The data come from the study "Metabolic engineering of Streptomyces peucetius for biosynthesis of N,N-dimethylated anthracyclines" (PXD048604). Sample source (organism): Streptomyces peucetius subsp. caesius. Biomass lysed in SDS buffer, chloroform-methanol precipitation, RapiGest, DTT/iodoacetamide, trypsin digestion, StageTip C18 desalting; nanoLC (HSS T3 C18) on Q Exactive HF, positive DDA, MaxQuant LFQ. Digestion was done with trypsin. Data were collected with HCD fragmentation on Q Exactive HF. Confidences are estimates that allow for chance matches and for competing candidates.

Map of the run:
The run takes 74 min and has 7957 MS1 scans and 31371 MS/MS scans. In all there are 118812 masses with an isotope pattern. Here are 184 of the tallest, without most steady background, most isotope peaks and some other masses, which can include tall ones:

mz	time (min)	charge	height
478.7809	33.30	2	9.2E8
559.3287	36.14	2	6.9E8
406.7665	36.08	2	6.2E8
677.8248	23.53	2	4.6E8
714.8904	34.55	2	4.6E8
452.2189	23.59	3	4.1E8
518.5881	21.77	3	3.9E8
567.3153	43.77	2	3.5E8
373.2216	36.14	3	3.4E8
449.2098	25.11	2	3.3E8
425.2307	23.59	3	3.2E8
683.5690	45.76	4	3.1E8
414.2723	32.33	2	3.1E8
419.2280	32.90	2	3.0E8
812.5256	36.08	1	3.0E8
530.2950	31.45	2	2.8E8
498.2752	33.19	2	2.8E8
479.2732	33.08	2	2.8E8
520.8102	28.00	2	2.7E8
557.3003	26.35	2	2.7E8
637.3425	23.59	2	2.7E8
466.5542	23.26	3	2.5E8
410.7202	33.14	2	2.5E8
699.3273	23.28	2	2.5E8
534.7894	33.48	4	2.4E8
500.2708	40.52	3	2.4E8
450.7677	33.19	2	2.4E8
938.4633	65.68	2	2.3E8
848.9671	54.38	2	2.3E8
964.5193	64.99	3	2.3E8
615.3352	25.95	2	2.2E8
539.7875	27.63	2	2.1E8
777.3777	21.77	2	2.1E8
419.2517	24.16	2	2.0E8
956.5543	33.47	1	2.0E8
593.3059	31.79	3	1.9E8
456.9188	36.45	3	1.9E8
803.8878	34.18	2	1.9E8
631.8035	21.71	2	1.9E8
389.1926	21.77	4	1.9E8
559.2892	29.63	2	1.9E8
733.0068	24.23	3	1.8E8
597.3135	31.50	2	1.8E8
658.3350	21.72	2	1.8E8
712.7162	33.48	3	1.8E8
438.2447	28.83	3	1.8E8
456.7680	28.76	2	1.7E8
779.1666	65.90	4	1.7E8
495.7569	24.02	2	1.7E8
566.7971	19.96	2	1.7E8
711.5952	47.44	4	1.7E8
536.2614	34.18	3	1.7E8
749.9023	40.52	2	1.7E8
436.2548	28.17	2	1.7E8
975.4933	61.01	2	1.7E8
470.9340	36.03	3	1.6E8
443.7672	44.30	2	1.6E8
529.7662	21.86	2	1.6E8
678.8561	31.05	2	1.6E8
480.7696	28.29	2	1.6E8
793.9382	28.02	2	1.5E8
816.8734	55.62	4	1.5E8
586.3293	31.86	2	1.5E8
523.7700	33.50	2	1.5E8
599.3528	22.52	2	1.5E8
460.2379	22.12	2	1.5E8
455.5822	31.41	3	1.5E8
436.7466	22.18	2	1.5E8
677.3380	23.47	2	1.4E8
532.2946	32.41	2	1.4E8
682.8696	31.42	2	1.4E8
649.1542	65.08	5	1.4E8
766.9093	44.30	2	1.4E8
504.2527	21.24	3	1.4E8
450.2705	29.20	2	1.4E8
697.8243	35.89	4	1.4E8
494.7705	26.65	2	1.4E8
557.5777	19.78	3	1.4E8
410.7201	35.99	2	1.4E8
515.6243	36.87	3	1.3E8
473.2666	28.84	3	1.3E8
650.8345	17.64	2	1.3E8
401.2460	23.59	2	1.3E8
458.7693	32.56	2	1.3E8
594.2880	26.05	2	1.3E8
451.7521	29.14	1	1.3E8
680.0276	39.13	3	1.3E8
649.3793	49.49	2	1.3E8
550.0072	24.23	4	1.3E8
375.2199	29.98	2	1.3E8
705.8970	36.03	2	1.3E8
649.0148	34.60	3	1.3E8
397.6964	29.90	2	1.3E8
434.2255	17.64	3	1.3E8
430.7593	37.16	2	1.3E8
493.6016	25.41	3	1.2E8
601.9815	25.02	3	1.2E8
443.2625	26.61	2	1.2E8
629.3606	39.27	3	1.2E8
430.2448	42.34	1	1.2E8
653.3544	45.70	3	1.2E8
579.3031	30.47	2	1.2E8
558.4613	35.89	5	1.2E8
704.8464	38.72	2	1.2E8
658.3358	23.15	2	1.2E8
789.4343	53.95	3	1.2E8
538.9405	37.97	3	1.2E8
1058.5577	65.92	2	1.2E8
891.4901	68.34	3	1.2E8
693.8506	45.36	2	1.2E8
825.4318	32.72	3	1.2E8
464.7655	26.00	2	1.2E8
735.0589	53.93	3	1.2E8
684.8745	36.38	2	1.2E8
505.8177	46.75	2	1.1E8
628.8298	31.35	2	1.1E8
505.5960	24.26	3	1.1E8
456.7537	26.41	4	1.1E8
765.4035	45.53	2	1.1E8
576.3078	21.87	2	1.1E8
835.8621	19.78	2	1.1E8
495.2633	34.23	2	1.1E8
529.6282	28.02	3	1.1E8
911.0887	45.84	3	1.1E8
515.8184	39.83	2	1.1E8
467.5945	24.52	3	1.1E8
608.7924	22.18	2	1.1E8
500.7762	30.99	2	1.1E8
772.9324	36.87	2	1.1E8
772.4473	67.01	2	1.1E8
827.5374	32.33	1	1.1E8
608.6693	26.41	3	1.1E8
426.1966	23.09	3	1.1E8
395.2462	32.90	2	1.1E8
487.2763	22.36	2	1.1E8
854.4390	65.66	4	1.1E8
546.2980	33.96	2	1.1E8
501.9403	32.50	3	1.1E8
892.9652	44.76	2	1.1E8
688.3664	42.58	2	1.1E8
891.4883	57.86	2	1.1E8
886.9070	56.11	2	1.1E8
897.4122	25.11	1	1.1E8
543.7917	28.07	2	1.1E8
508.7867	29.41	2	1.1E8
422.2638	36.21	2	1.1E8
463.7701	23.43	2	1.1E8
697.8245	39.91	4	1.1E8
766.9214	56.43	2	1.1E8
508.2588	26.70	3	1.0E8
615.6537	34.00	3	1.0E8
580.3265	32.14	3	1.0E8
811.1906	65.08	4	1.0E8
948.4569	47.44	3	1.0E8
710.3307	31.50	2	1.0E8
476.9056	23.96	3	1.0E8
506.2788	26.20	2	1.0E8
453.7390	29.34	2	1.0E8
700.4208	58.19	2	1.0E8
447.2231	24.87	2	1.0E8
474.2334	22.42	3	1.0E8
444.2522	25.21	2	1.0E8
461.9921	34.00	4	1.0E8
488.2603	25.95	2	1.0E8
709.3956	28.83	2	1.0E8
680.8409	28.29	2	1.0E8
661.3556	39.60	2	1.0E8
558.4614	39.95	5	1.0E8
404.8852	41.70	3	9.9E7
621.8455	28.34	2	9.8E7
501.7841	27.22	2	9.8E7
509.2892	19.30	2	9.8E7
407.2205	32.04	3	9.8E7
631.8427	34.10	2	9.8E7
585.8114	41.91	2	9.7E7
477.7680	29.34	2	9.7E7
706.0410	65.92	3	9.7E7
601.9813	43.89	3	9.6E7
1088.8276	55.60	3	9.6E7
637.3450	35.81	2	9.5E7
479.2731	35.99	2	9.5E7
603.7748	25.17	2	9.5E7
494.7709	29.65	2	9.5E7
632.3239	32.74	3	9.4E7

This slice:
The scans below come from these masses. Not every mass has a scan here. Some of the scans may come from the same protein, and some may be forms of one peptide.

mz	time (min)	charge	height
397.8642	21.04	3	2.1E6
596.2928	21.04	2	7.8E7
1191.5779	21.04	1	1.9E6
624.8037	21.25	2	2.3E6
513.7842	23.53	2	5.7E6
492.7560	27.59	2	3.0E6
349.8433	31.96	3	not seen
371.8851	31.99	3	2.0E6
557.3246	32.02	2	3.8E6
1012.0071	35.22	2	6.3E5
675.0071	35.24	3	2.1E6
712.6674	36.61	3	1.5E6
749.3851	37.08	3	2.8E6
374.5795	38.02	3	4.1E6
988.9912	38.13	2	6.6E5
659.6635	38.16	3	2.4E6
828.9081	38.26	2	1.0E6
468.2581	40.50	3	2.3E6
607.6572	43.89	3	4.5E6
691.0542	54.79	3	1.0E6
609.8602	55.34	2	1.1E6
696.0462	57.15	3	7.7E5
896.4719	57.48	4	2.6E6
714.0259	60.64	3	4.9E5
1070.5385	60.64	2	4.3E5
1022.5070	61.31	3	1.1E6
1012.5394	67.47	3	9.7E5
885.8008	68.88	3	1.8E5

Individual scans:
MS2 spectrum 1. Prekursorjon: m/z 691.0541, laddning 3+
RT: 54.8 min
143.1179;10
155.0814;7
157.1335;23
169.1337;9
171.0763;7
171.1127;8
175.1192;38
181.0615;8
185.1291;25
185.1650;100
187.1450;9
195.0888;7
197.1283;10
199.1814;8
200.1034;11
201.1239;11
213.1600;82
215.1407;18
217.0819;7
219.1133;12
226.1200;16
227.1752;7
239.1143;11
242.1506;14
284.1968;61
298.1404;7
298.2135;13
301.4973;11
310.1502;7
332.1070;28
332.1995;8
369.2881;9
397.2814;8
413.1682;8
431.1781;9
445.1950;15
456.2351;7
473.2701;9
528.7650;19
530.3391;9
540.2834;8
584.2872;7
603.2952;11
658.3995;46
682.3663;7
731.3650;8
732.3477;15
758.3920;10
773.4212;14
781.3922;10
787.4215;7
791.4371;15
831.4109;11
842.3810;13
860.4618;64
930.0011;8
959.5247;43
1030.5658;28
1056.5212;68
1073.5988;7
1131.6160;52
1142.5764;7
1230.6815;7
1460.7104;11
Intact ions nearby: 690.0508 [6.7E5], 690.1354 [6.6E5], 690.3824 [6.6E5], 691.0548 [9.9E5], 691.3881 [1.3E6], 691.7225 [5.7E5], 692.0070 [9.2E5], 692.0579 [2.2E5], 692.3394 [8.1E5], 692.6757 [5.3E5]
Possible sequences:
- LVALLTDDVTAVSDGAGLGKR: 99%
Assigned peaks:
- internal VA-CO, 143.1179
- internal AL-CO, 157.1335
- internal VA, 171.1127
- y1, 175.1192
- internal AL, 185.1291
- a2, 185.1650
- internal LT-CO, 187.1450
- internal LT-H2O, 197.1283
- internal LL-CO, 199.1814
- internal VT, 201.1239
- b2, 213.1600
- internal LT, 215.1407
- internal TD, 217.0819
- internal LL, 227.1752
- internal AGL, 242.1506
- b3, 284.1968
- internal ALL, 298.2135
- internal TDD, 332.1070
- a4, 369.2881
- b4, 397.2814
- internal TDDV, 431.1781
- internal LTDD, 445.1950
- y5, 530.3391
- y7, 658.3995
- y8, 773.4212
- y16 2+, 781.3922
- y9, 860.4618
- y19 2+, 930.0011
- y10, 959.5247
- y11, 1030.5658
- y12, 1131.6160
- y13, 1230.6815
- y15, 1460.7104
Further peaks fit a co-eluting peptide: GGDDTLFALQPGAVEFGSHR, 3+, precursor 692.01. Ions: y4 456.2351, y6 732.3477, y7 831.4109, y10 1056.5212

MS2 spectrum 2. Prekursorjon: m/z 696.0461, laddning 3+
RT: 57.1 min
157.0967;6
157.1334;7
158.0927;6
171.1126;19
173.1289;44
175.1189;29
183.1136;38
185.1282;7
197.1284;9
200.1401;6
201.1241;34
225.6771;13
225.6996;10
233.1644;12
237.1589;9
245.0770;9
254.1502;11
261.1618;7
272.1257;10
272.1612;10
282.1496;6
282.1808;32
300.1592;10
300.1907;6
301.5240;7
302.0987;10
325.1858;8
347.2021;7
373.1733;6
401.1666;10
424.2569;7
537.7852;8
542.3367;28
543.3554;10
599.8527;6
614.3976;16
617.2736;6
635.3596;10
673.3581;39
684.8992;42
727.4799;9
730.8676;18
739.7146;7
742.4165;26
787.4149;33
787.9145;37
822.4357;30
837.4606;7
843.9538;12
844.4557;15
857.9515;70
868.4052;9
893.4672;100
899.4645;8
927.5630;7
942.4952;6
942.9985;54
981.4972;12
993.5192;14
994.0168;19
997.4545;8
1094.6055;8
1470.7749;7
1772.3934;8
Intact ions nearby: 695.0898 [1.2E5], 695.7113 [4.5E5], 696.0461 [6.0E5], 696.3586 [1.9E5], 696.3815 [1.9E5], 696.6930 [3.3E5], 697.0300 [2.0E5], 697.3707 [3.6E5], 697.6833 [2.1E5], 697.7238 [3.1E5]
Possible sequences:
- VTVAAC(cam)DVADREALAALLAR isolated at M+1: 99%
Assigned peaks:
- internal AL-CO, 157.1334
- y1-NH3, 158.0927
- internal VA, 171.1126
- a2, 173.1289
- y1, 175.1189
- b2-H2O, 183.1136
- internal AL, 185.1282
- b2, 201.1241
- internal TVA-H2O, 254.1502
- internal TVA, 272.1612
- b3-H2O, 282.1808
- b3, 300.1907
- internal DVAD, 401.1666
- b5-H2O, 424.2569
- y10 2+, 542.3367
- y5, 543.3554
- y11 2+, 599.8527
- y6, 614.3976
- y12 2+, 635.3596
- y13 2+, 684.8992
- y7, 727.4799
- y14 2+, 742.4165
- y15 2+, 822.4357
- y16 2+, 857.9515
- y17 2+, 893.4672
- y9, 927.5630
- y18 2+, 942.9985
- y19 2+, 993.5192
- y19 2+ isotope, 994.0168

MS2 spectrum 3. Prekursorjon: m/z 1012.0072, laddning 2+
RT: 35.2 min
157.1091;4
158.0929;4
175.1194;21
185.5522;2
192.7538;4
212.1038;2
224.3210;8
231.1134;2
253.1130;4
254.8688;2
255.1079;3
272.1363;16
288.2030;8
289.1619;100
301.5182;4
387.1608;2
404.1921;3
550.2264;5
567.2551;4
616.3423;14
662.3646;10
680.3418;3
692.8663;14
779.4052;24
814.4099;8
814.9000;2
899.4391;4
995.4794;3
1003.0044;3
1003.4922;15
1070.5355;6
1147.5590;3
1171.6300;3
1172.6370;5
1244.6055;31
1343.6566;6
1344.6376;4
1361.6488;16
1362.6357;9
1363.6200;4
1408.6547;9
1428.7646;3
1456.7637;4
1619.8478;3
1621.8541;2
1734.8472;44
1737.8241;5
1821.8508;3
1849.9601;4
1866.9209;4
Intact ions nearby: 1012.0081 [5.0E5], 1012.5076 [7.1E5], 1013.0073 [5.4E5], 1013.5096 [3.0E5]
Possible sequences:
- ALTGYRPANQGDVLYDNR: 90%
Assigned peaks:
- y1-H2O, 157.1091
- y1-NH3, 158.0929
- y1, 175.1194
- y2-NH3, 272.1363
- y2, 289.1619
- y3-NH3, 387.1608
- y3, 404.1921
- y4-NH3, 550.2264
- y4, 567.2551
- b6, 662.3646
- y5, 680.3418
- y6, 779.4052
- prec-H2O 2+, 1003.0044
- prec-NH3 2+, 1003.4922
- b12, 1244.6055
- b13, 1343.6566
- y12-NH3, 1344.6376
- y12, 1361.6488
- a14, 1428.7646
- b14, 1456.7637
- b15, 1619.8478
- b16, 1734.8472
- y15, 1737.8241
- y16-NH3, 1821.8508

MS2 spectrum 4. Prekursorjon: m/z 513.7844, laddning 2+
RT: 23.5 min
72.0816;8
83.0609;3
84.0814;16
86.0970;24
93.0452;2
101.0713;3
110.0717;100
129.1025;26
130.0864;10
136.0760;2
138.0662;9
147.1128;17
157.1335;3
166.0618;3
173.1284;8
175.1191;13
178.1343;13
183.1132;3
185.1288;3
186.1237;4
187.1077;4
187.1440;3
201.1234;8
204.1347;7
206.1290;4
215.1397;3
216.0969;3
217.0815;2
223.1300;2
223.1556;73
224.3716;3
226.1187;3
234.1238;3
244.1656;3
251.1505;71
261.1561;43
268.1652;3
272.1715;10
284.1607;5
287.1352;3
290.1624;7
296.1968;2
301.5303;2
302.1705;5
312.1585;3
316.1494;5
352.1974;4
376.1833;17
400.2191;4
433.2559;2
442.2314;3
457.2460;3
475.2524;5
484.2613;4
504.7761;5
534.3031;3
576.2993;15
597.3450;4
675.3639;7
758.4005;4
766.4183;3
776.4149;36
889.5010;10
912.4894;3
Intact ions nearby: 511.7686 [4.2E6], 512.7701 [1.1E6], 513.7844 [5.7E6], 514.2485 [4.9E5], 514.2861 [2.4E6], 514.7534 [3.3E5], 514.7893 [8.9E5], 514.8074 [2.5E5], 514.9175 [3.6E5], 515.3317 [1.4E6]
Possible sequences:
- HLTVTVDGGK: 99%
Assigned peaks:
- immonium V, 72.0816
- immonium K-NH3, 84.0814
- immonium L/I, 86.0970
- immonium H, 110.0717
- y1-H2O, 129.1025
- y1-NH3, 130.0864
- y1, 147.1128
- internal TV-CO, 173.1284
- internal TV-H2O, 183.1132
- y2-H2O, 186.1237
- y2-NH3, 187.1077
- internal LT-CO, 187.1440
- internal TV, 201.1234
- y2, 204.1347
- internal LT, 215.1397
- a2, 223.1556
- b2, 251.1505
- y3, 261.1561
- internal TVT-H2O, 284.1607
- internal TVT, 302.1705
- internal TVD, 316.1494
- b3, 352.1974
- y4, 376.1833
- b4-H2O, 433.2559
- y5-H2O, 457.2460
- y5, 475.2524
- prec-H2O 2+, 504.7761
- b5-H2O, 534.3031
- y6, 576.2993
- y7, 675.3639
- y8-H2O, 758.4005
- y8, 776.4149
- y9, 889.5010

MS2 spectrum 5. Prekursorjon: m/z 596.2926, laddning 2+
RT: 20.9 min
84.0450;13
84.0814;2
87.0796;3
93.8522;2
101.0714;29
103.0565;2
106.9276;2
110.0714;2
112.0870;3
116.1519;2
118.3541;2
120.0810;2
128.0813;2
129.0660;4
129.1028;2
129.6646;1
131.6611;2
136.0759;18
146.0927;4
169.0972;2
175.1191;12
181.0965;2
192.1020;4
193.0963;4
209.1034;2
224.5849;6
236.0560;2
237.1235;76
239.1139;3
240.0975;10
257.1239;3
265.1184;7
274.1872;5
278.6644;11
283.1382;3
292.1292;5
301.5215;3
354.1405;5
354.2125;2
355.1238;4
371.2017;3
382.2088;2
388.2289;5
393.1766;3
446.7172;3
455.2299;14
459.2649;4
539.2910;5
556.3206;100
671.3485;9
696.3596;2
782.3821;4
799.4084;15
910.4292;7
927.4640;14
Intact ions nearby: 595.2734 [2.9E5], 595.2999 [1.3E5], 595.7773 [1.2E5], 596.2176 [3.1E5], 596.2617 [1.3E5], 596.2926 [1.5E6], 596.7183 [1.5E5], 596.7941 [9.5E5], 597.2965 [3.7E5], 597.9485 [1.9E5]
Possible sequences:
- TYQQDPANVR: 99%
Assigned peaks:
- immonium Q-NH3, 84.0450
- immonium Q, 101.0714
- immonium R-NH3, 112.0870
- immonium Y, 136.0759
- internal PA, 169.0972
- y1, 175.1191
- a2, 237.1235
- internal QQ, 257.1239
- b2, 265.1184
- y2, 274.1872
- y5 2+, 278.6644
- internal PAN, 283.1382
- internal YQ, 292.1292
- y3-NH3, 371.2017
- internal PANV, 382.2088
- y3, 388.2289
- b3, 393.1766
- y8-H2O 2+, 455.2299
- y4, 459.2649
- y5-NH3, 539.2910
- y5, 556.3206
- y6, 671.3485
- y7-NH3, 782.3821
- y7, 799.4084
- y8, 927.4640

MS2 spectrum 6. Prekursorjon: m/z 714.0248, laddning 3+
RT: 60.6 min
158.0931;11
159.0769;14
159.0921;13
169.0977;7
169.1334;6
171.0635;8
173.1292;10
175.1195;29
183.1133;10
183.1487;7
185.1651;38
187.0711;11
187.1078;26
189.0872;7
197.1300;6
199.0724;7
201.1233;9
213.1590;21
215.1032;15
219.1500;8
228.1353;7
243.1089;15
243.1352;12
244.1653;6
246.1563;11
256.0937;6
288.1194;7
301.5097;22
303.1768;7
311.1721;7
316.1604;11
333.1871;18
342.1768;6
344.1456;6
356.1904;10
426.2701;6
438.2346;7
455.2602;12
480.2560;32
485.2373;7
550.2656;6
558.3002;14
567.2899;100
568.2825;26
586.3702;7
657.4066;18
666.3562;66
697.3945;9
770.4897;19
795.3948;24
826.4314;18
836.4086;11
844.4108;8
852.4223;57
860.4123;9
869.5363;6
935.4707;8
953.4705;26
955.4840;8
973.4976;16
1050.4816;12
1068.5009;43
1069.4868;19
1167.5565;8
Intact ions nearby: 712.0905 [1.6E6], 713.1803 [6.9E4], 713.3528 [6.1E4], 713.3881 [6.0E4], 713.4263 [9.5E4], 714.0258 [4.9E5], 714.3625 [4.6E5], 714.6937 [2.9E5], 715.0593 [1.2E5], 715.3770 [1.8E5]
Possible sequences:
- IVGGQLEEFVDTGEVSFSAR: 99%
Assigned peaks:
- y1-NH3, 158.0931
- internal TG, 159.0769
- internal VS-H2O, 169.0977
- y1, 175.1195
- a2, 185.1651
- internal GE, 187.0711
- internal VS, 187.1078
- b2, 213.1590
- internal VD, 215.1032
- internal GGQ, 243.1089
- internal LE, 243.1352
- y2, 246.1563
- internal TGE, 288.1194
- y3-NH3, 316.1604
- y3, 333.1871
- internal VGGQ, 342.1768
- internal GGQL, 356.1904
- b5-NH3, 438.2346
- b5, 455.2602
- y4, 480.2560
- y5-NH3, 550.2656
- y5, 567.2899
- y6, 666.3562
- b7, 697.3945
- y7, 795.3948
- b8, 826.4314
- y8, 852.4223
- y9-H2O, 935.4707
- y9, 953.4705
- b9-H2O, 955.4840
- b9, 973.4976
- y10-H2O, 1050.4816
- y10, 1068.5009
- y11, 1167.5565

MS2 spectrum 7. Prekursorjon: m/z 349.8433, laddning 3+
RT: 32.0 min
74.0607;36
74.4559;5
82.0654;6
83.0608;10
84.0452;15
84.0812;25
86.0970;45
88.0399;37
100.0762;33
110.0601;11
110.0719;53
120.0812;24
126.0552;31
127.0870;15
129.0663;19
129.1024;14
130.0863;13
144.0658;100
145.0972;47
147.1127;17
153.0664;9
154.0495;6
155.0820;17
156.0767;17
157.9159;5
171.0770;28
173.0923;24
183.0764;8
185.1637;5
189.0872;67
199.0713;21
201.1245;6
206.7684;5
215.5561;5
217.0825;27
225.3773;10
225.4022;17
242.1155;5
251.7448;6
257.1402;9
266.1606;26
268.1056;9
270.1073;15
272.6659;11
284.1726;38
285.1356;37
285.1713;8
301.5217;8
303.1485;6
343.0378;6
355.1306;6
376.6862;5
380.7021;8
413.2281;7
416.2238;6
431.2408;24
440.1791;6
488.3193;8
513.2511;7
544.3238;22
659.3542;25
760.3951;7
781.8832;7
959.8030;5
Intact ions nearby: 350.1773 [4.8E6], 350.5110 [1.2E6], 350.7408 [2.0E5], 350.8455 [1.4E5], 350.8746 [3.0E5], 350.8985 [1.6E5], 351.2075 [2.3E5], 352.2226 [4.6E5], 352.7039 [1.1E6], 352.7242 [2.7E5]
Possible sequences:
- DTATDLFHK: 99%
Assigned peaks:
- y1 2+, 74.0607
- immonium K-NH3, 84.0812
- immonium L/I, 86.0970
- a1, 88.0399
- immonium H, 110.0719
- immonium F, 120.0812
- y1-H2O, 129.1024
- y1-NH3, 130.0863
- internal TA-CO, 145.0972
- y1, 147.1127
- internal TA-H2O, 155.0820
- internal TA, 173.0923
- a2, 189.0872
- b2-H2O, 199.0713
- b2, 217.0825
- internal FH-CO, 257.1402
- y2-H2O, 266.1606
- b3-H2O, 270.1073
- y4 2+, 272.6659
- y2, 284.1726
- internal FH, 285.1356
- y6 2+, 380.7021
- y3-H2O, 413.2281
- y7 2+, 416.2238
- y3, 431.2408
- y4, 544.3238
- y5, 659.3542
- y6, 760.3951

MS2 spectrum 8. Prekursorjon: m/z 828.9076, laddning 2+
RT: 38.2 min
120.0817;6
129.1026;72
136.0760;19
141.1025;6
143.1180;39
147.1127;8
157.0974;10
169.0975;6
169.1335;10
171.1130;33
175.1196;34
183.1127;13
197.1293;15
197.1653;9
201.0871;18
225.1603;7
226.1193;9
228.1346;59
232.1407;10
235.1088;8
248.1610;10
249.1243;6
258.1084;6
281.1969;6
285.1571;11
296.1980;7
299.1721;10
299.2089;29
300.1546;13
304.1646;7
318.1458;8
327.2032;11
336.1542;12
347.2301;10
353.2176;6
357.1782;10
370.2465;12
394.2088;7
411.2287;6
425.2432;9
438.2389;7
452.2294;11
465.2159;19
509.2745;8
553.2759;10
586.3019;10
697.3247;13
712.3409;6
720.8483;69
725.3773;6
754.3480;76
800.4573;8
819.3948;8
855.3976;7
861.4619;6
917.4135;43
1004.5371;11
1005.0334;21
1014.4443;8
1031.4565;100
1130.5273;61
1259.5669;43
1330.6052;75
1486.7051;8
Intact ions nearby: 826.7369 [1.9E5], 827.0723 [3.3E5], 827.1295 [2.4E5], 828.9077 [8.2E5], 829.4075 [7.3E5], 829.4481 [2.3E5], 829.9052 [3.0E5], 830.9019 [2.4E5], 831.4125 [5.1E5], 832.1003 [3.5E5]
Possible sequences:
- GIGVAEVNYGGSTGYGR: 99%
Assigned peaks:
- internal GV-CO, 129.1026
- immonium Y, 136.0760
- a2, 143.1180
- internal GV, 157.0974
- b2, 171.1130
- y1, 175.1196
- internal AE, 201.0871
- b3, 228.1346
- y2, 232.1407
- a4, 299.2089
- internal VAE, 300.1546
- b4, 327.2032
- internal GVAE, 357.1782
- y4, 452.2294
- b6-H2O, 509.2745
- y5, 553.2759
- y7, 697.3247
- y8, 754.3480
- y9, 917.4135
- y10, 1031.4565
- y11, 1130.5273
- y12, 1259.5669
- y13, 1330.6052
- y15, 1486.7051

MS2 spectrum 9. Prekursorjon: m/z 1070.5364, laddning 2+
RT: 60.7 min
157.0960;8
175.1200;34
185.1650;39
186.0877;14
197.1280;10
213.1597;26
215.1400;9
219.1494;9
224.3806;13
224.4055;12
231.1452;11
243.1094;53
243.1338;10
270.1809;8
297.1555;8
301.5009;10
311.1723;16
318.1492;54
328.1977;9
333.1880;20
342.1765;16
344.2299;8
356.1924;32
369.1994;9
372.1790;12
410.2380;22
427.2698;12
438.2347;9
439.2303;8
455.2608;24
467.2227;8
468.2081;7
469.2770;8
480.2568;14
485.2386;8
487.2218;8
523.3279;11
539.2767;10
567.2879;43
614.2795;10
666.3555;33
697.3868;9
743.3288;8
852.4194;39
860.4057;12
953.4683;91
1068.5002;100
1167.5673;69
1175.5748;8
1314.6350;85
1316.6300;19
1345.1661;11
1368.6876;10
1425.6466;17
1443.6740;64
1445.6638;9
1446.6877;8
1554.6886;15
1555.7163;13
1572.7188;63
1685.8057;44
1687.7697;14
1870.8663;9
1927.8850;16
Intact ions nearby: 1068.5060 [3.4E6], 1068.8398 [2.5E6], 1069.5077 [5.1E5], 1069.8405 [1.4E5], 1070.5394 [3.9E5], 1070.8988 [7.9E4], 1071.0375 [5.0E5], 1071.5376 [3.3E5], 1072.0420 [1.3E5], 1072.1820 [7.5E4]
Same neutral mass as scan 6, at another charge and at about the same time. Shared peaks include scan 6's y3, y4, y5, y6, y8, y9, y10 and y11.
Possible sequences:
- IVGGQLEEFVDTGEVSFSAR: 99%
Assigned peaks:
- internal VG, 157.0960
- y1, 175.1200
- a2, 185.1650
- internal GQ, 186.0877
- b2, 213.1597
- internal LE-CO, 215.1400
- internal GGQ, 243.1094
- internal LE, 243.1338
- b3, 270.1809
- y3, 333.1880
- internal VGGQ, 342.1765
- internal GGQL, 356.1924
- internal LEE, 372.1790
- b5-NH3, 438.2347
- b5, 455.2608
- y4, 480.2568
- y5, 567.2879
- y6, 666.3555
- b7, 697.3868
- y8, 852.4194
- y9, 953.4683
- y10, 1068.5002
- y11, 1167.5673
- y12, 1314.6350
- y13, 1443.6740
- y14, 1572.7188
- y15, 1685.8057
- y17, 1870.8663

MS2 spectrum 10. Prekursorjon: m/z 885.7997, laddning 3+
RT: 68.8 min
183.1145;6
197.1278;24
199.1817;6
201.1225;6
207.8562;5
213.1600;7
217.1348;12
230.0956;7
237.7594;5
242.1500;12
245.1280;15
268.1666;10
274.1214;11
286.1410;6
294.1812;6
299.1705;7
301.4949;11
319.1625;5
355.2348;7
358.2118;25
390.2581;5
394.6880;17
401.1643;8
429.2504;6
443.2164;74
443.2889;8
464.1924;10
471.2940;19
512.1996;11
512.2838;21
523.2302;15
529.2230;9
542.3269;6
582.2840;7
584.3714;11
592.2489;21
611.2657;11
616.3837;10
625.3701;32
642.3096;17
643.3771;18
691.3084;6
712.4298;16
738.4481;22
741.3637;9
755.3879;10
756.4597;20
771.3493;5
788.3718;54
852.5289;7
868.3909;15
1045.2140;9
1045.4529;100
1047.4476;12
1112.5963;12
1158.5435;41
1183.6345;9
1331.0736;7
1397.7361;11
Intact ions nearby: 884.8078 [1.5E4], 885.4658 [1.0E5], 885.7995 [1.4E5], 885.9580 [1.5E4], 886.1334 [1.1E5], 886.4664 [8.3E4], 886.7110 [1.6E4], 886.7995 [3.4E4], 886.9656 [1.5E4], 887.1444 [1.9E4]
Possible sequences:
- ITAPFLLLQGLDDVIC(cam)PPVQC(cam)ER isolated at M+1: 90%
Assigned peaks:
- b2-H2O, 197.1278
- internal VI, 213.1600
- internal PF-CO, 217.1348
- internal LQ, 242.1500
- internal PF, 245.1280
- b3-H2O, 268.1666
- internal IC(cam), 274.1214
- internal GLD, 286.1410
- internal PPV, 294.1812
- internal LQG, 299.1705
- internal LLQ, 355.2348
- internal PFL, 358.2118
- y6 2+, 394.6880
- internal GLDD, 401.1643
- internal APFL, 429.2504
- y7 2+, 443.2164
- y3, 464.1924
- internal PFLL, 471.2940
- b5-H2O, 512.2838
- y8 2+, 523.2302
- y4, 592.2489
- b6-H2O, 625.3701
- b6, 643.3771
- y5, 691.3084
- b7-H2O, 738.4481
- b7, 756.4597
- y6-NH3, 771.3493
- y6, 788.3718
- y7-NH3, 868.3909
- y8, 1045.4529
- y9, 1158.5435

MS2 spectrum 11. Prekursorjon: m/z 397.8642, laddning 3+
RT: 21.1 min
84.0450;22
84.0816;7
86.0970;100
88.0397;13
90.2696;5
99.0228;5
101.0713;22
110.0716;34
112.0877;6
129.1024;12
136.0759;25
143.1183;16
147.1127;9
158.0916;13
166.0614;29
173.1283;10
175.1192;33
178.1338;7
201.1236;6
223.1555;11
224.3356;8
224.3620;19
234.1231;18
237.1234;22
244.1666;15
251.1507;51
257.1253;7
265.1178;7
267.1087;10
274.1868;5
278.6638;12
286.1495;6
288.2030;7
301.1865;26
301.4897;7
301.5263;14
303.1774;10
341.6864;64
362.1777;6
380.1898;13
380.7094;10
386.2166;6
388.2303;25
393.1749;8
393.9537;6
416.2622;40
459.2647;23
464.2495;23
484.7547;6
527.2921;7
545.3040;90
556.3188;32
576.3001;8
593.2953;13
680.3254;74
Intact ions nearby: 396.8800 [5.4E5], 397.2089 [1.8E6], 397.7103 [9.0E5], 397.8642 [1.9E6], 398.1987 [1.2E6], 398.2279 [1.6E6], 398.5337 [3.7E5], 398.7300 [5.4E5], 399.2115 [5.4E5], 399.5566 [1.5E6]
Same neutral mass as scan 5, in a different charge state and at about the same time. The peaks in common include that scan's b2, b3, y1, y2, y3, y4, y5 and y5 2+.
Possible sequences:
- TYQQDPANVR: 99%
Assigned peaks:
- immonium Q-NH3, 84.0450
- immonium D, 88.0397
- immonium Q, 101.0713
- immonium R-NH3, 112.0877
- immonium Y, 136.0759
- y1-NH3, 158.0916
- y1, 175.1192
- a2, 237.1234
- b2, 265.1178
- y2, 274.1868
- y5 2+, 278.6638
- y3, 388.2303
- b3, 393.1749
- y4, 459.2647
- y5, 556.3188

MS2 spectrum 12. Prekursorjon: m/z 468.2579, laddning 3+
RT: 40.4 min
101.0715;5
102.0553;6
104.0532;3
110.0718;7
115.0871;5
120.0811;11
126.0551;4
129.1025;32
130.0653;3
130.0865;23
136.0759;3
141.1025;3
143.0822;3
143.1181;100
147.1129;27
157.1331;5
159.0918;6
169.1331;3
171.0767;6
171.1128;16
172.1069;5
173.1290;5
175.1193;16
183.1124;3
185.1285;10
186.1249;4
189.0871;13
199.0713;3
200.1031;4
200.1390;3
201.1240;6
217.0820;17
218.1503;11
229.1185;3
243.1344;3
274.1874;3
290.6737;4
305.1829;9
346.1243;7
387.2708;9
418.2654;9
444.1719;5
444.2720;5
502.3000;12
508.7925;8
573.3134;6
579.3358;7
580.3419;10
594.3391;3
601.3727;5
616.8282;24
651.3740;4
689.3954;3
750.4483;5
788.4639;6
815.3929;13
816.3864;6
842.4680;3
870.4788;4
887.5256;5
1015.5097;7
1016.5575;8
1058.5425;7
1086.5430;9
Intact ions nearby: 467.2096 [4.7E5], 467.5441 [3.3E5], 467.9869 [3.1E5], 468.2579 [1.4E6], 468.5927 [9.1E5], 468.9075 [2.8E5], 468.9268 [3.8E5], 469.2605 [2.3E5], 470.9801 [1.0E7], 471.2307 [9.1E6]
Possible sequences:
- GLSEEVVRDISAK: 99%
Assigned peaks:
- immonium E, 102.0553
- y1-H2O, 129.1025
- y1-NH3, 130.0865
- a2, 143.1181
- y1, 147.1129
- b2, 171.1128
- internal SE-CO, 189.0871
- internal SE-H2O, 199.0713
- y2-H2O, 200.1390
- y2-NH3, 201.1240
- internal SE, 217.0820
- y2, 218.1503
- internal EV, 229.1185
- y3, 305.1829
- internal SEE, 346.1243
- y4, 418.2654
- y8 2+, 444.2720
- y9 2+, 508.7925
- y10 2+, 573.3134
- y11 2+, 616.8282
- y6, 689.3954
- y7, 788.4639
- y8, 887.5256

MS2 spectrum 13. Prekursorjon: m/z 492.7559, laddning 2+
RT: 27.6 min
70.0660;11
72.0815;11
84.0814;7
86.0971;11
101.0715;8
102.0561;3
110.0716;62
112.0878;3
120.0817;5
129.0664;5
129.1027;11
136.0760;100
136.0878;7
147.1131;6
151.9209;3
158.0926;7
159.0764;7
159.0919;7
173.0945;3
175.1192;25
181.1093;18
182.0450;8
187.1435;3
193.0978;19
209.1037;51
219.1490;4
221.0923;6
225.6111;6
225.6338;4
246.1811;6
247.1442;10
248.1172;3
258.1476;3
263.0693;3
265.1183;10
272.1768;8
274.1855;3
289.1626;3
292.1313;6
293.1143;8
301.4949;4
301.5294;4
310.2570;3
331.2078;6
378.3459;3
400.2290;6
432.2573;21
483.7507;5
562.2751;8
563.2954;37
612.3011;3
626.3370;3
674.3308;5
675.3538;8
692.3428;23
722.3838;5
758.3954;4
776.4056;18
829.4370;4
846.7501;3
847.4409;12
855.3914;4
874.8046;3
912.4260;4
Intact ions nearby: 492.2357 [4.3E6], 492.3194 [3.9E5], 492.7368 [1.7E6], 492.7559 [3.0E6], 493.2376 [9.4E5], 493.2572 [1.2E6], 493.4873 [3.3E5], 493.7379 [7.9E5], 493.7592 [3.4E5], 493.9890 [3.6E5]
Possible sequences:
- HATISWGGR: 99%
Assigned peaks:
- immonium L/I, 86.0971
- immonium H, 110.0716
- immonium R-NH3, 112.0878
- y1-NH3, 158.0926
- immonium W, 159.0919
- y1, 175.1192
- a2, 181.1093
- b2, 209.1037
- y3, 289.1626
- prec-H2O 2+, 483.7507
- y5, 562.2751
- y6, 675.3538
- y7-H2O, 758.3954
- y7, 776.4056
- y8-H2O, 829.4370
- y8, 847.4409

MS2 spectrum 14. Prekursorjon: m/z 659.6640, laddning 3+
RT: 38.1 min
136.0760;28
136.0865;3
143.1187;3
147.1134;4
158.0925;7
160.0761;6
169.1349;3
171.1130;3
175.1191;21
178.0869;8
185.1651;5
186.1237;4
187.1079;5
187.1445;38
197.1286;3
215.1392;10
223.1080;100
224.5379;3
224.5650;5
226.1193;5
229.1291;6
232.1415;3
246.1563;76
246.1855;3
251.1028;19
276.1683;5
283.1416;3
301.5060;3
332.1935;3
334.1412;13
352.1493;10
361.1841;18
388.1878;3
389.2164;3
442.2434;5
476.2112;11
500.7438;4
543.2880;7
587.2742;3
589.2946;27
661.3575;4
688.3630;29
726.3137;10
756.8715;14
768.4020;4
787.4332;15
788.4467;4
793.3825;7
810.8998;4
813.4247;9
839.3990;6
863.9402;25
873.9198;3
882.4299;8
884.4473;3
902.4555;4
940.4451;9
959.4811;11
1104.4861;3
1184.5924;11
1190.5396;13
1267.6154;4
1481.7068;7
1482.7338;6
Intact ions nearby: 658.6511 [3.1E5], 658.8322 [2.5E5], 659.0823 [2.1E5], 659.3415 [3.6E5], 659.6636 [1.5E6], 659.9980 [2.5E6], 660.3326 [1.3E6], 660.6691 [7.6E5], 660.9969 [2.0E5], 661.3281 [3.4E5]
Possible sequences:
- SYTLGRDPQGDVVIDDAR: 99%
Assigned peaks:
- immonium Y, 136.0760
- internal LG-CO, 143.1187
- y1-NH3, 158.0925
- internal LG, 171.1130
- y1, 175.1191
- internal TL-CO, 187.1445
- internal TL-H2O, 197.1286
- internal TL, 215.1392
- a2, 223.1080
- internal PQ, 226.1193
- y2-NH3, 229.1291
- y2, 246.1563
- b2, 251.1028
- internal PQG, 283.1416
- b3-H2O, 334.1412
- b3, 352.1493
- y3, 361.1841
- b7-H2O 2+, 388.1878
- internal LGRD, 442.2434
- y4, 476.2112
- b9-H2O 2+, 500.7438
- y5, 589.2946
- y6, 688.3630
- y14 2+, 756.8715
- y7, 787.4332
- b7, 793.3825
- y15 2+, 813.4247
- y16 2+, 863.9402
- y8-H2O, 884.4473
- y8, 902.4555
- y9, 959.4811
- y11, 1184.5924
- b11, 1190.5396

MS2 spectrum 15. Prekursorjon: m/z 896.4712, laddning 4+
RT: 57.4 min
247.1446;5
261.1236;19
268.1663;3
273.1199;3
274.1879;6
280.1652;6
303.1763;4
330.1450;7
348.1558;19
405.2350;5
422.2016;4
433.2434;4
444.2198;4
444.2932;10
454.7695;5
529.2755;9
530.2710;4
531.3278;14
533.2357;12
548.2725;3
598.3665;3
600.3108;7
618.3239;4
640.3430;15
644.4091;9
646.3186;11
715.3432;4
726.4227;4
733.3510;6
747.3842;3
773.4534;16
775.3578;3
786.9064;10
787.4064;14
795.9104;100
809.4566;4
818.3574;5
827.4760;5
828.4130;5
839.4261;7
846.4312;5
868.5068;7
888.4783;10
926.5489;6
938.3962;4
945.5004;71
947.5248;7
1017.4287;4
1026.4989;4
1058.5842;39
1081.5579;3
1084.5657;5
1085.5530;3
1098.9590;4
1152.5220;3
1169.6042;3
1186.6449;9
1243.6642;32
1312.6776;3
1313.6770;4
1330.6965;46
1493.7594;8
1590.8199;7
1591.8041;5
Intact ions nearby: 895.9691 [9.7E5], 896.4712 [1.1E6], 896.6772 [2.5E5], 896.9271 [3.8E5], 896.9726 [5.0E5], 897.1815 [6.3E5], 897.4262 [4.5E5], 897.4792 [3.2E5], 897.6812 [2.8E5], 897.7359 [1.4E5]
Possible sequences:
- ARPMDLSGPTPVAQAQLNARPEITWLEPVPDGR: 60%
Assigned peaks:
- y3-NH3, 330.1450
- y4, 444.2198
- y6, 640.3430
- b8, 828.4130
- b10, 1026.4989
- y19 2+, 1081.5579
- y10, 1169.6042

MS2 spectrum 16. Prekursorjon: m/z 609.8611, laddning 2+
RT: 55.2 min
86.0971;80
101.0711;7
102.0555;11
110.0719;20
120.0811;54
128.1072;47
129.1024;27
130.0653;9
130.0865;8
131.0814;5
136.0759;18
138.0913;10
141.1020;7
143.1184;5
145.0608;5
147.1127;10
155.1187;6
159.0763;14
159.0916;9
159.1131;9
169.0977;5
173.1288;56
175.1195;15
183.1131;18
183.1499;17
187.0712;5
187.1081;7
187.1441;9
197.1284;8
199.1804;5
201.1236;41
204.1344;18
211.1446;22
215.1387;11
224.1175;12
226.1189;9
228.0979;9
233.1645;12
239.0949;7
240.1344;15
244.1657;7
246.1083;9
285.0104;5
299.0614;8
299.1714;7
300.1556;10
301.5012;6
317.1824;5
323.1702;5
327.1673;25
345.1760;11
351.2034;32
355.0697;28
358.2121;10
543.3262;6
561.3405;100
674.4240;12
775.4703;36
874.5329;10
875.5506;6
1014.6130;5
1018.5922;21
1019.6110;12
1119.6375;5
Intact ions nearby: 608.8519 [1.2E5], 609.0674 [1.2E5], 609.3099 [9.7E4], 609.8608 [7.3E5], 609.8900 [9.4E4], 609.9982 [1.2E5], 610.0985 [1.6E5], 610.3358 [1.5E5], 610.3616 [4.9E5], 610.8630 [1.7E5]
Possible sequences:
- VTGSVTLPLFGK: 99%
Assigned peaks:
- immonium L/I, 86.0971
- immonium F, 120.0811
- y1-H2O, 129.1024
- y1-NH3, 130.0865
- internal TG-CO, 131.0814
- internal GS, 145.0608
- y1, 147.1127
- internal TG, 159.0763
- a2, 173.1288
- b2-H2O, 183.1131
- internal LP-CO, 183.1499
- y2-NH3, 187.1081
- internal TL-CO, 187.1441
- internal TL-H2O, 197.1284
- b2, 201.1236
- y2, 204.1344
- internal LP, 211.1446
- internal TL, 215.1387
- internal TGS-H2O, 228.0979
- b3-H2O, 240.1344
- internal TGS, 246.1083
- a4, 317.1824
- b4-H2O, 327.1673
- b4, 345.1760
- y3, 351.2034
- internal PLF, 358.2121
- y5, 561.3405
- y6, 674.4240
- y7, 775.4703
- y8, 874.5329
- y10, 1018.5922
- y11, 1119.6375

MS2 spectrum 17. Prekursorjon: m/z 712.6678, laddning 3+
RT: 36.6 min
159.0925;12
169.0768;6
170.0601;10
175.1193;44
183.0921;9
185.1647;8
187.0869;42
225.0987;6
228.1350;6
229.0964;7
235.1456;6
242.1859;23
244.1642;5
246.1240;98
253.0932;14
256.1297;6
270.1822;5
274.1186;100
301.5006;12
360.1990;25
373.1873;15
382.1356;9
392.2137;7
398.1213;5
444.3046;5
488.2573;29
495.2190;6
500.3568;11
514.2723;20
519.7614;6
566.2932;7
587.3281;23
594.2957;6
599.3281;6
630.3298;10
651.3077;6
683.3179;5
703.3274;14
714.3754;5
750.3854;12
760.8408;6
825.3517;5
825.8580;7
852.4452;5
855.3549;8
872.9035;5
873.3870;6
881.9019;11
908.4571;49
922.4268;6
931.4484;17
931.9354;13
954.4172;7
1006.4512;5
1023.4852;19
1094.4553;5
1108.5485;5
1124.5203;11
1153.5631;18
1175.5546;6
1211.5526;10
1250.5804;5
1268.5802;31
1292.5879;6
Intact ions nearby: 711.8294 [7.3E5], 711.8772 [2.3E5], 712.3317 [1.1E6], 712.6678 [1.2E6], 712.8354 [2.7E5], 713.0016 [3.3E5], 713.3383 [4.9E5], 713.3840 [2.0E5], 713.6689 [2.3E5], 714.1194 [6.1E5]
Possible sequences:
- SWVIEDHGSTN(deam)GTYVQGQR isolated at M+1: 90%
Assigned peaks:
- immonium W, 159.0925
- y1, 175.1193
- internal DH-CO, 225.0987
- internal VQ, 228.1350
- a2, 246.1240
- internal DH, 253.0932
- b2, 274.1186
- y3, 360.1990
- b3, 373.1873
- internal EDH, 382.1356
- y4, 488.2573
- internal IEDH, 495.2190
- y5, 587.3281
- y18 3+, 683.3179
- y13 2+, 703.3274
- y6, 750.3854
- y14 2+, 760.8408
- y15 2+, 825.3517
- y15 2+ isotope, 825.8580
- y16-H2O 2+, 872.9035
- y16-NH3 2+, 873.3870
- y16 2+, 881.9019
- y8, 908.4571
- y17-H2O 2+, 922.4268
- y9-NH3, 1006.4512
- y9, 1023.4852
- y10, 1124.5203
- y11, 1211.5526
- y12-H2O, 1250.5804
- y12, 1268.5802

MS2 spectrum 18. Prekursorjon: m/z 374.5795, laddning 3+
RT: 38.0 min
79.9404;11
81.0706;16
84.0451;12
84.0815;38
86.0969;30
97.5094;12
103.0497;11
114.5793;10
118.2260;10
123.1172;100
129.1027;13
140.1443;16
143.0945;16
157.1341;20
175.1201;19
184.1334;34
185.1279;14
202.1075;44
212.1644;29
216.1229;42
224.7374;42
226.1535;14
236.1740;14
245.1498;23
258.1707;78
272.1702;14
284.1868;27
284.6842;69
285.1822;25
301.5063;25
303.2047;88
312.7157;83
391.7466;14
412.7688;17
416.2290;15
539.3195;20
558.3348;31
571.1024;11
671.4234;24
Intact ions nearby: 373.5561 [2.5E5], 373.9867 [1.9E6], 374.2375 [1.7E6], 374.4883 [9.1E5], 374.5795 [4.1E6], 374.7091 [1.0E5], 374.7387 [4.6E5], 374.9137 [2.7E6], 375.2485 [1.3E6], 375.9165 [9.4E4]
Possible sequences: no peptide assigned

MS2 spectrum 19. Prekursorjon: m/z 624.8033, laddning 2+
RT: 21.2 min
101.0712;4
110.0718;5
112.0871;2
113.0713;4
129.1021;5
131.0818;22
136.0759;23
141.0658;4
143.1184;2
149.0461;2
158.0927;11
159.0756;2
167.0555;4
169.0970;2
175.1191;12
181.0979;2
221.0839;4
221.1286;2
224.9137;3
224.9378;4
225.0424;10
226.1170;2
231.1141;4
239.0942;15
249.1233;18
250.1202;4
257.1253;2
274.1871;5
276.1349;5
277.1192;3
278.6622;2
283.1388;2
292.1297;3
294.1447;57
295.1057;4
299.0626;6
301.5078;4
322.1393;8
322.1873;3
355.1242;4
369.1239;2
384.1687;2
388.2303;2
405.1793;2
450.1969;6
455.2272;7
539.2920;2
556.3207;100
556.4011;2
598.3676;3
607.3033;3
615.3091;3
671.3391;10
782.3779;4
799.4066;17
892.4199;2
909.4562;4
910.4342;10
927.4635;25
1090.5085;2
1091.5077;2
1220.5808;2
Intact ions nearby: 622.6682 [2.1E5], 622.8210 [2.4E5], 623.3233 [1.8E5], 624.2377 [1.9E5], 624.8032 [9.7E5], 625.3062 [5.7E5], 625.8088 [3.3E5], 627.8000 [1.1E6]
Relative to scan 11, this peptide measures about 57.02 Da heavier. Recurring here: scan 11's y1, y2, y3, y5 and y5 2+. Shifted by that mass: that scan's b2 to 322.1393, b3 to 450.1969.
Possible sequences:
- (cam)-TYQQDPANVR: 85%
Assigned peaks:
- immonium Q, 101.0712
- immonium R-NH3, 112.0871
- a1, 131.0818
- immonium Y, 136.0759
- y1-NH3, 158.0927
- b1, 159.0756
- internal PA, 169.0970
- y1, 175.1191
- internal QQ, 257.1253
- y2, 274.1871
- y5 2+, 278.6622
- internal PAN, 283.1388
- internal YQ, 292.1297
- a2, 294.1447
- b2, 322.1393
- y3, 388.2303
- b3, 450.1969
- y8-H2O 2+, 455.2272
- y5-NH3, 539.2920
- y5, 556.3207
- y6, 671.3391
- y7-NH3, 782.3779
- y7, 799.4066
- y8-H2O, 909.4562
- y8-NH3, 910.4342
- y8, 927.4635

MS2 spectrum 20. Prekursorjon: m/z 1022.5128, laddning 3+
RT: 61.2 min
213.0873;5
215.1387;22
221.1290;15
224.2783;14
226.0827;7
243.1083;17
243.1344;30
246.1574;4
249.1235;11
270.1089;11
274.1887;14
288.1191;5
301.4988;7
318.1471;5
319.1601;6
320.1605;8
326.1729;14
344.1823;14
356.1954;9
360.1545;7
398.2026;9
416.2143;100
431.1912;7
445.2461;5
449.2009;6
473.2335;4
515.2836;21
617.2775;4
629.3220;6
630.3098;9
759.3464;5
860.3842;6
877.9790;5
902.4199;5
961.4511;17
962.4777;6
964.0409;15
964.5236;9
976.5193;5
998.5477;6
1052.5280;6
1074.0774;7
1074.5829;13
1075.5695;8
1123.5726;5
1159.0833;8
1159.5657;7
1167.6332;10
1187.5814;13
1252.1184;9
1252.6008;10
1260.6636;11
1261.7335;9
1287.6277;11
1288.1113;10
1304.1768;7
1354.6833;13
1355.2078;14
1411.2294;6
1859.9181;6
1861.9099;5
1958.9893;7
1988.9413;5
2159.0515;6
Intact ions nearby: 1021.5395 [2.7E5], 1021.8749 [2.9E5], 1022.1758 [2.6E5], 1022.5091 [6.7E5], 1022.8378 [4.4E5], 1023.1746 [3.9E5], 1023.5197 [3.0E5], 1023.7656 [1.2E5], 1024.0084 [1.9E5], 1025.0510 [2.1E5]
Possible sequences:
- LETFAEGPVELVRGDEFTITTEDVPGDK isolated at M+1: 90%
Assigned peaks:
- a2, 215.1387
- internal TF-CO, 221.1290
- b2, 243.1344
- internal TF, 249.1235
- internal PGD, 270.1089
- y3, 319.1601
- internal TFA, 320.1605
- b3-H2O, 326.1729
- b3, 344.1823
- y4-H2O, 398.2026
- y4, 416.2143
- internal ETFA, 449.2009
- b4-H2O, 473.2335
- y5, 515.2836
- y6, 630.3098
- y7, 759.3464
- y8, 860.3842
- y9, 961.4511
- b19 2+, 1052.5280
- y21 2+, 1159.0833
- y22 2+, 1187.5814
- y23 2+, 1252.1184
- y24 2+, 1287.6277
- y17-NH3, 1861.9099

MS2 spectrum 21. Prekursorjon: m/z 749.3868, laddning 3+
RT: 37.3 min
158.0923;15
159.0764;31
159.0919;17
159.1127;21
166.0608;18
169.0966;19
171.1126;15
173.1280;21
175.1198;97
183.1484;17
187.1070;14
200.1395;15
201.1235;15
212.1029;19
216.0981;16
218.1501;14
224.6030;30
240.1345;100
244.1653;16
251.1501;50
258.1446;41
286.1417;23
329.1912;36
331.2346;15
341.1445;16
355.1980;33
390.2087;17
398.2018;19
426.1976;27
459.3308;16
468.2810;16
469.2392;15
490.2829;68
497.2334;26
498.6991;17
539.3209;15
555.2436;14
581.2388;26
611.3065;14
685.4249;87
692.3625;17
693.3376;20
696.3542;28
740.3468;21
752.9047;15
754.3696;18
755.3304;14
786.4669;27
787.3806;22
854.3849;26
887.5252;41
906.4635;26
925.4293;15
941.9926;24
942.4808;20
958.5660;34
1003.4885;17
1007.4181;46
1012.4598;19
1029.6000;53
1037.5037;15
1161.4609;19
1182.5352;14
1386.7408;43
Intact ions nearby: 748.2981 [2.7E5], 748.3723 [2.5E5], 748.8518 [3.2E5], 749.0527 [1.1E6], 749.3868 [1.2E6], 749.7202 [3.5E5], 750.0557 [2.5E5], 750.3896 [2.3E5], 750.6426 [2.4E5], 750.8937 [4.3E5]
Possible sequences:
- IHQMEIGAGTAVHLGNATDGPR isolated at M+1: 25%
Assigned peaks:
- y1-NH3, 158.0923
- y1, 175.1198
- b2, 251.1501
- y3, 329.1912
- b9 2+, 469.2392
- y8, 787.3806
- y19-NH3 2+, 925.4293
- y10, 1037.5037

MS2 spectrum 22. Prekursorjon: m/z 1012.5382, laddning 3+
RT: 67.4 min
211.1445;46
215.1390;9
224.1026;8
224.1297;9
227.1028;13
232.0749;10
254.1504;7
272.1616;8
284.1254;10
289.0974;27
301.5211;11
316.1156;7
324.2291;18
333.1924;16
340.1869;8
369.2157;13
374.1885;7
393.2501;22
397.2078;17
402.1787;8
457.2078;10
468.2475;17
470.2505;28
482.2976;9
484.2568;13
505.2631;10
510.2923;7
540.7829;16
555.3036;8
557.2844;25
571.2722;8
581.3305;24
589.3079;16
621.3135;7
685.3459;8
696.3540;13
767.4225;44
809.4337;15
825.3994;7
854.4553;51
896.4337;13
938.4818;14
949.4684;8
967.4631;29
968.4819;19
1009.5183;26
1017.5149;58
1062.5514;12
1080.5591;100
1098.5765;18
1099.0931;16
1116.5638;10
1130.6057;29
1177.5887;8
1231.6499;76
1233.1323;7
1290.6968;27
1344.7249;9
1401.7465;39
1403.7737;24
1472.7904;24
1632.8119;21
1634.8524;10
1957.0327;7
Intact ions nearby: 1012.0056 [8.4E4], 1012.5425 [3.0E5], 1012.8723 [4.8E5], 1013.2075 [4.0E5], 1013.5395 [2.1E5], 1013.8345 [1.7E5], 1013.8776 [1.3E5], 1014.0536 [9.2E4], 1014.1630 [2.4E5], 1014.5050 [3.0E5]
Possible sequences:
- IPEGLALDEAAPLLC(cam)AGITLYSPLSHWK: 85%
- PIEGLALDEAAPLLC(cam)AGITLYSPLSHWK: 10%
Two adjacent residues could be the other way round.
Assigned peaks, assuming the first:
- b2, 211.1445
- internal IT, 215.1390
- internal PE, 227.1028
- internal C(cam)A, 232.0749
- internal GIT-H2O, 254.1504
- internal GIT, 272.1616
- internal PEG, 284.1254
- internal C(cam)AG, 289.0974
- internal DEA, 316.1156
- internal PLL, 324.2291
- y2, 333.1924
- b3, 340.1869
- a4, 369.2157
- b4, 397.2078
- internal LC(cam)AG, 402.1787
- internal PEGLA, 468.2475
- y3, 470.2505
- a5, 482.2976
- internal PLLC(cam), 484.2568
- b5, 510.2923
- y4, 557.2844
- b6, 581.3305
- internal PLSHW, 621.3135
- y6, 767.4225
- b8, 809.4337
- y7, 854.4553
- b9, 938.4818
- b10, 1009.5183
- y8, 1017.5149
- b11-H2O, 1062.5514
- b11, 1080.5591
- y9, 1130.6057
- y10, 1231.6499
- b13, 1290.6968
- y11, 1344.7249
- y12, 1401.7465
- b14, 1403.7737
- y13, 1472.7904
- y14, 1632.8119
- b16, 1634.8524

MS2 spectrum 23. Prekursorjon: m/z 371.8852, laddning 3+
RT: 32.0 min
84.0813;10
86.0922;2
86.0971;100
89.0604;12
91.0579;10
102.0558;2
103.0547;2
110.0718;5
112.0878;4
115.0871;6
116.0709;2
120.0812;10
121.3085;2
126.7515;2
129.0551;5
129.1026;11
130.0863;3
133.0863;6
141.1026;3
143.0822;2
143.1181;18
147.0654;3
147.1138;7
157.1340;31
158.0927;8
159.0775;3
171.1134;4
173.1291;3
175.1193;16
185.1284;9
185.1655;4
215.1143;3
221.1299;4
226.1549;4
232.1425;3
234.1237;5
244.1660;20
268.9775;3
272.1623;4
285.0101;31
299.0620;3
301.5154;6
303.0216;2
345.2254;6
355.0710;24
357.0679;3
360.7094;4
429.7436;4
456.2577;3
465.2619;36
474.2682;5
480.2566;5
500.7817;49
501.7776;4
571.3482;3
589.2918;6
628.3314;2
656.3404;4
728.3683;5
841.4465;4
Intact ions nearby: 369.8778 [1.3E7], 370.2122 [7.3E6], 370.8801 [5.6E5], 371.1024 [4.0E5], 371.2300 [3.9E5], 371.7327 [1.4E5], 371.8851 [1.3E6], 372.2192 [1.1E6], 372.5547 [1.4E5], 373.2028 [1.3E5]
Possible sequences:
- LAALRDELGR: 99%
Assigned peaks:
- immonium L/I, 86.0971
- immonium E, 102.0558
- immonium R-NH3, 112.0878
- internal AA-CO, 115.0871
- internal AA, 143.0822
- internal LG-CO, 143.1181
- a2, 157.1340
- y1-NH3, 158.0927
- internal LG, 171.1134
- y1, 175.1193
- b2, 185.1284
- y2-NH3, 215.1143
- y2, 232.1425
- y3, 345.2254
- y7 2+, 429.7436
- y4-H2O, 456.2577
- y8 2+, 465.2619
- y4, 474.2682
- y9 2+, 500.7817
- y5, 589.2918
- y6-NH3, 728.3683
- y7-NH3, 841.4465

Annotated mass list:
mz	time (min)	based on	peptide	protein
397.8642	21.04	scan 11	TYQQDPANVR	-
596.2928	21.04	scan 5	TYQQDPANVR	-
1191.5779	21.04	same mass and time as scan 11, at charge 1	TYQQDPANVR	-
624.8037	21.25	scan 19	(cam)-TYQQDPANVR	-
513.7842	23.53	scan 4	HLTVTVDGGK	FHA domain-containing protein (A0ABY6I339)
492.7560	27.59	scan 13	HATISWGGR	FHA domain-containing protein (A0ABY6I339)
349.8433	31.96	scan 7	DTATDLFHK	-
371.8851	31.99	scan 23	LAALRDELGR	-
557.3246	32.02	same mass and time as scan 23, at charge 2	LAALRDELGR	-
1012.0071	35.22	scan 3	ALTGYRPANQGDVLYDNR	FHA domain-containing protein (A0ABY6I339)
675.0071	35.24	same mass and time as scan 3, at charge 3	ALTGYRPANQGDVLYDNR	FHA domain-containing protein (A0ABY6I339)
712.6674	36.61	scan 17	SWVIEDHGSTN(deam)GTYVQGQR isolated at M+1	FHA domain-containing protein (A0ABY6I339)
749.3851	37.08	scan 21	IHQMEIGAGTAVHLGNATDGPR isolated at M+1 (only a guess)	FHA domain-containing protein (A0ABY6I339), if the peptide is right
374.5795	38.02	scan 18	unlabelled	-
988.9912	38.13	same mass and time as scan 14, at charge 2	SYTLGRDPQGDVVIDDAR	FHA domain-containing protein (A0ABY6I339)
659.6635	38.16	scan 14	SYTLGRDPQGDVVIDDAR	FHA domain-containing protein (A0ABY6I339)
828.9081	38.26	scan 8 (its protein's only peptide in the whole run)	GIGVAEVNYGGSTGYGR	Prolyl oligopeptidase family serine peptidase (A0ABY6IEQ6) (rests on one peptide)
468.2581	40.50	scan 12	GLSEEVVRDISAK	-
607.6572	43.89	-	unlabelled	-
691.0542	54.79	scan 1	LVALLTDDVTAVSDGAGLGKR	-
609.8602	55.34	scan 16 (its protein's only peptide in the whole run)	VTGSVTLPLFGK	DUF2993 domain-containing protein (A0ABY6I7M3) (rests on one peptide)
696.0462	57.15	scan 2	VTVAAC(cam)DVADREALAALLAR isolated at M+1	-
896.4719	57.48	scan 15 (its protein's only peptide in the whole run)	ARPMDLSGPTPVAQAQLNARPEITWLEPVPDGR (uncertain)	Sigma-70 family RNA polymerase sigma factor (A0ABY6IAJ2), if the peptide is right (rests on one peptide)
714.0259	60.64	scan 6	IVGGQLEEFVDTGEVSFSAR	FHA domain-containing protein (A0ABY6I339)
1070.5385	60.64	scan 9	IVGGQLEEFVDTGEVSFSAR	FHA domain-containing protein (A0ABY6I339)
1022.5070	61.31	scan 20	LETFAEGPVELVRGDEFTITTEDVPGDK isolated at M+1	-
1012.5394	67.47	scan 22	IPEGLALDEAAPLLC(cam)AGITLYSPLSHWK	-
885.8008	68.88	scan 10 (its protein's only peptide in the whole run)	ITAPFLLLQGLDDVIC(cam)PPVQC(cam)ER isolated at M+1	Prolyl oligopeptidase family serine peptidase (A0ABY6IEQ6) (rests on one peptide)

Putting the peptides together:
- Scans 3, 4, 6, 9, 13, 14 and 17: 6 peptides of FHA domain-containing protein (OGH68_07845, A0ABY6I339). These scans cover residues 24-41, 46-73, 271-300 and 332-349 of its 855 residues. Scan 21 may belong here too.
- Scans 8 and 10: 2 peptides of Prolyl oligopeptidase family serine peptidase (OGH68_31225, A0ABY6IEQ6). These scans cover residues 456-472 and 584-606 of its 665 residues.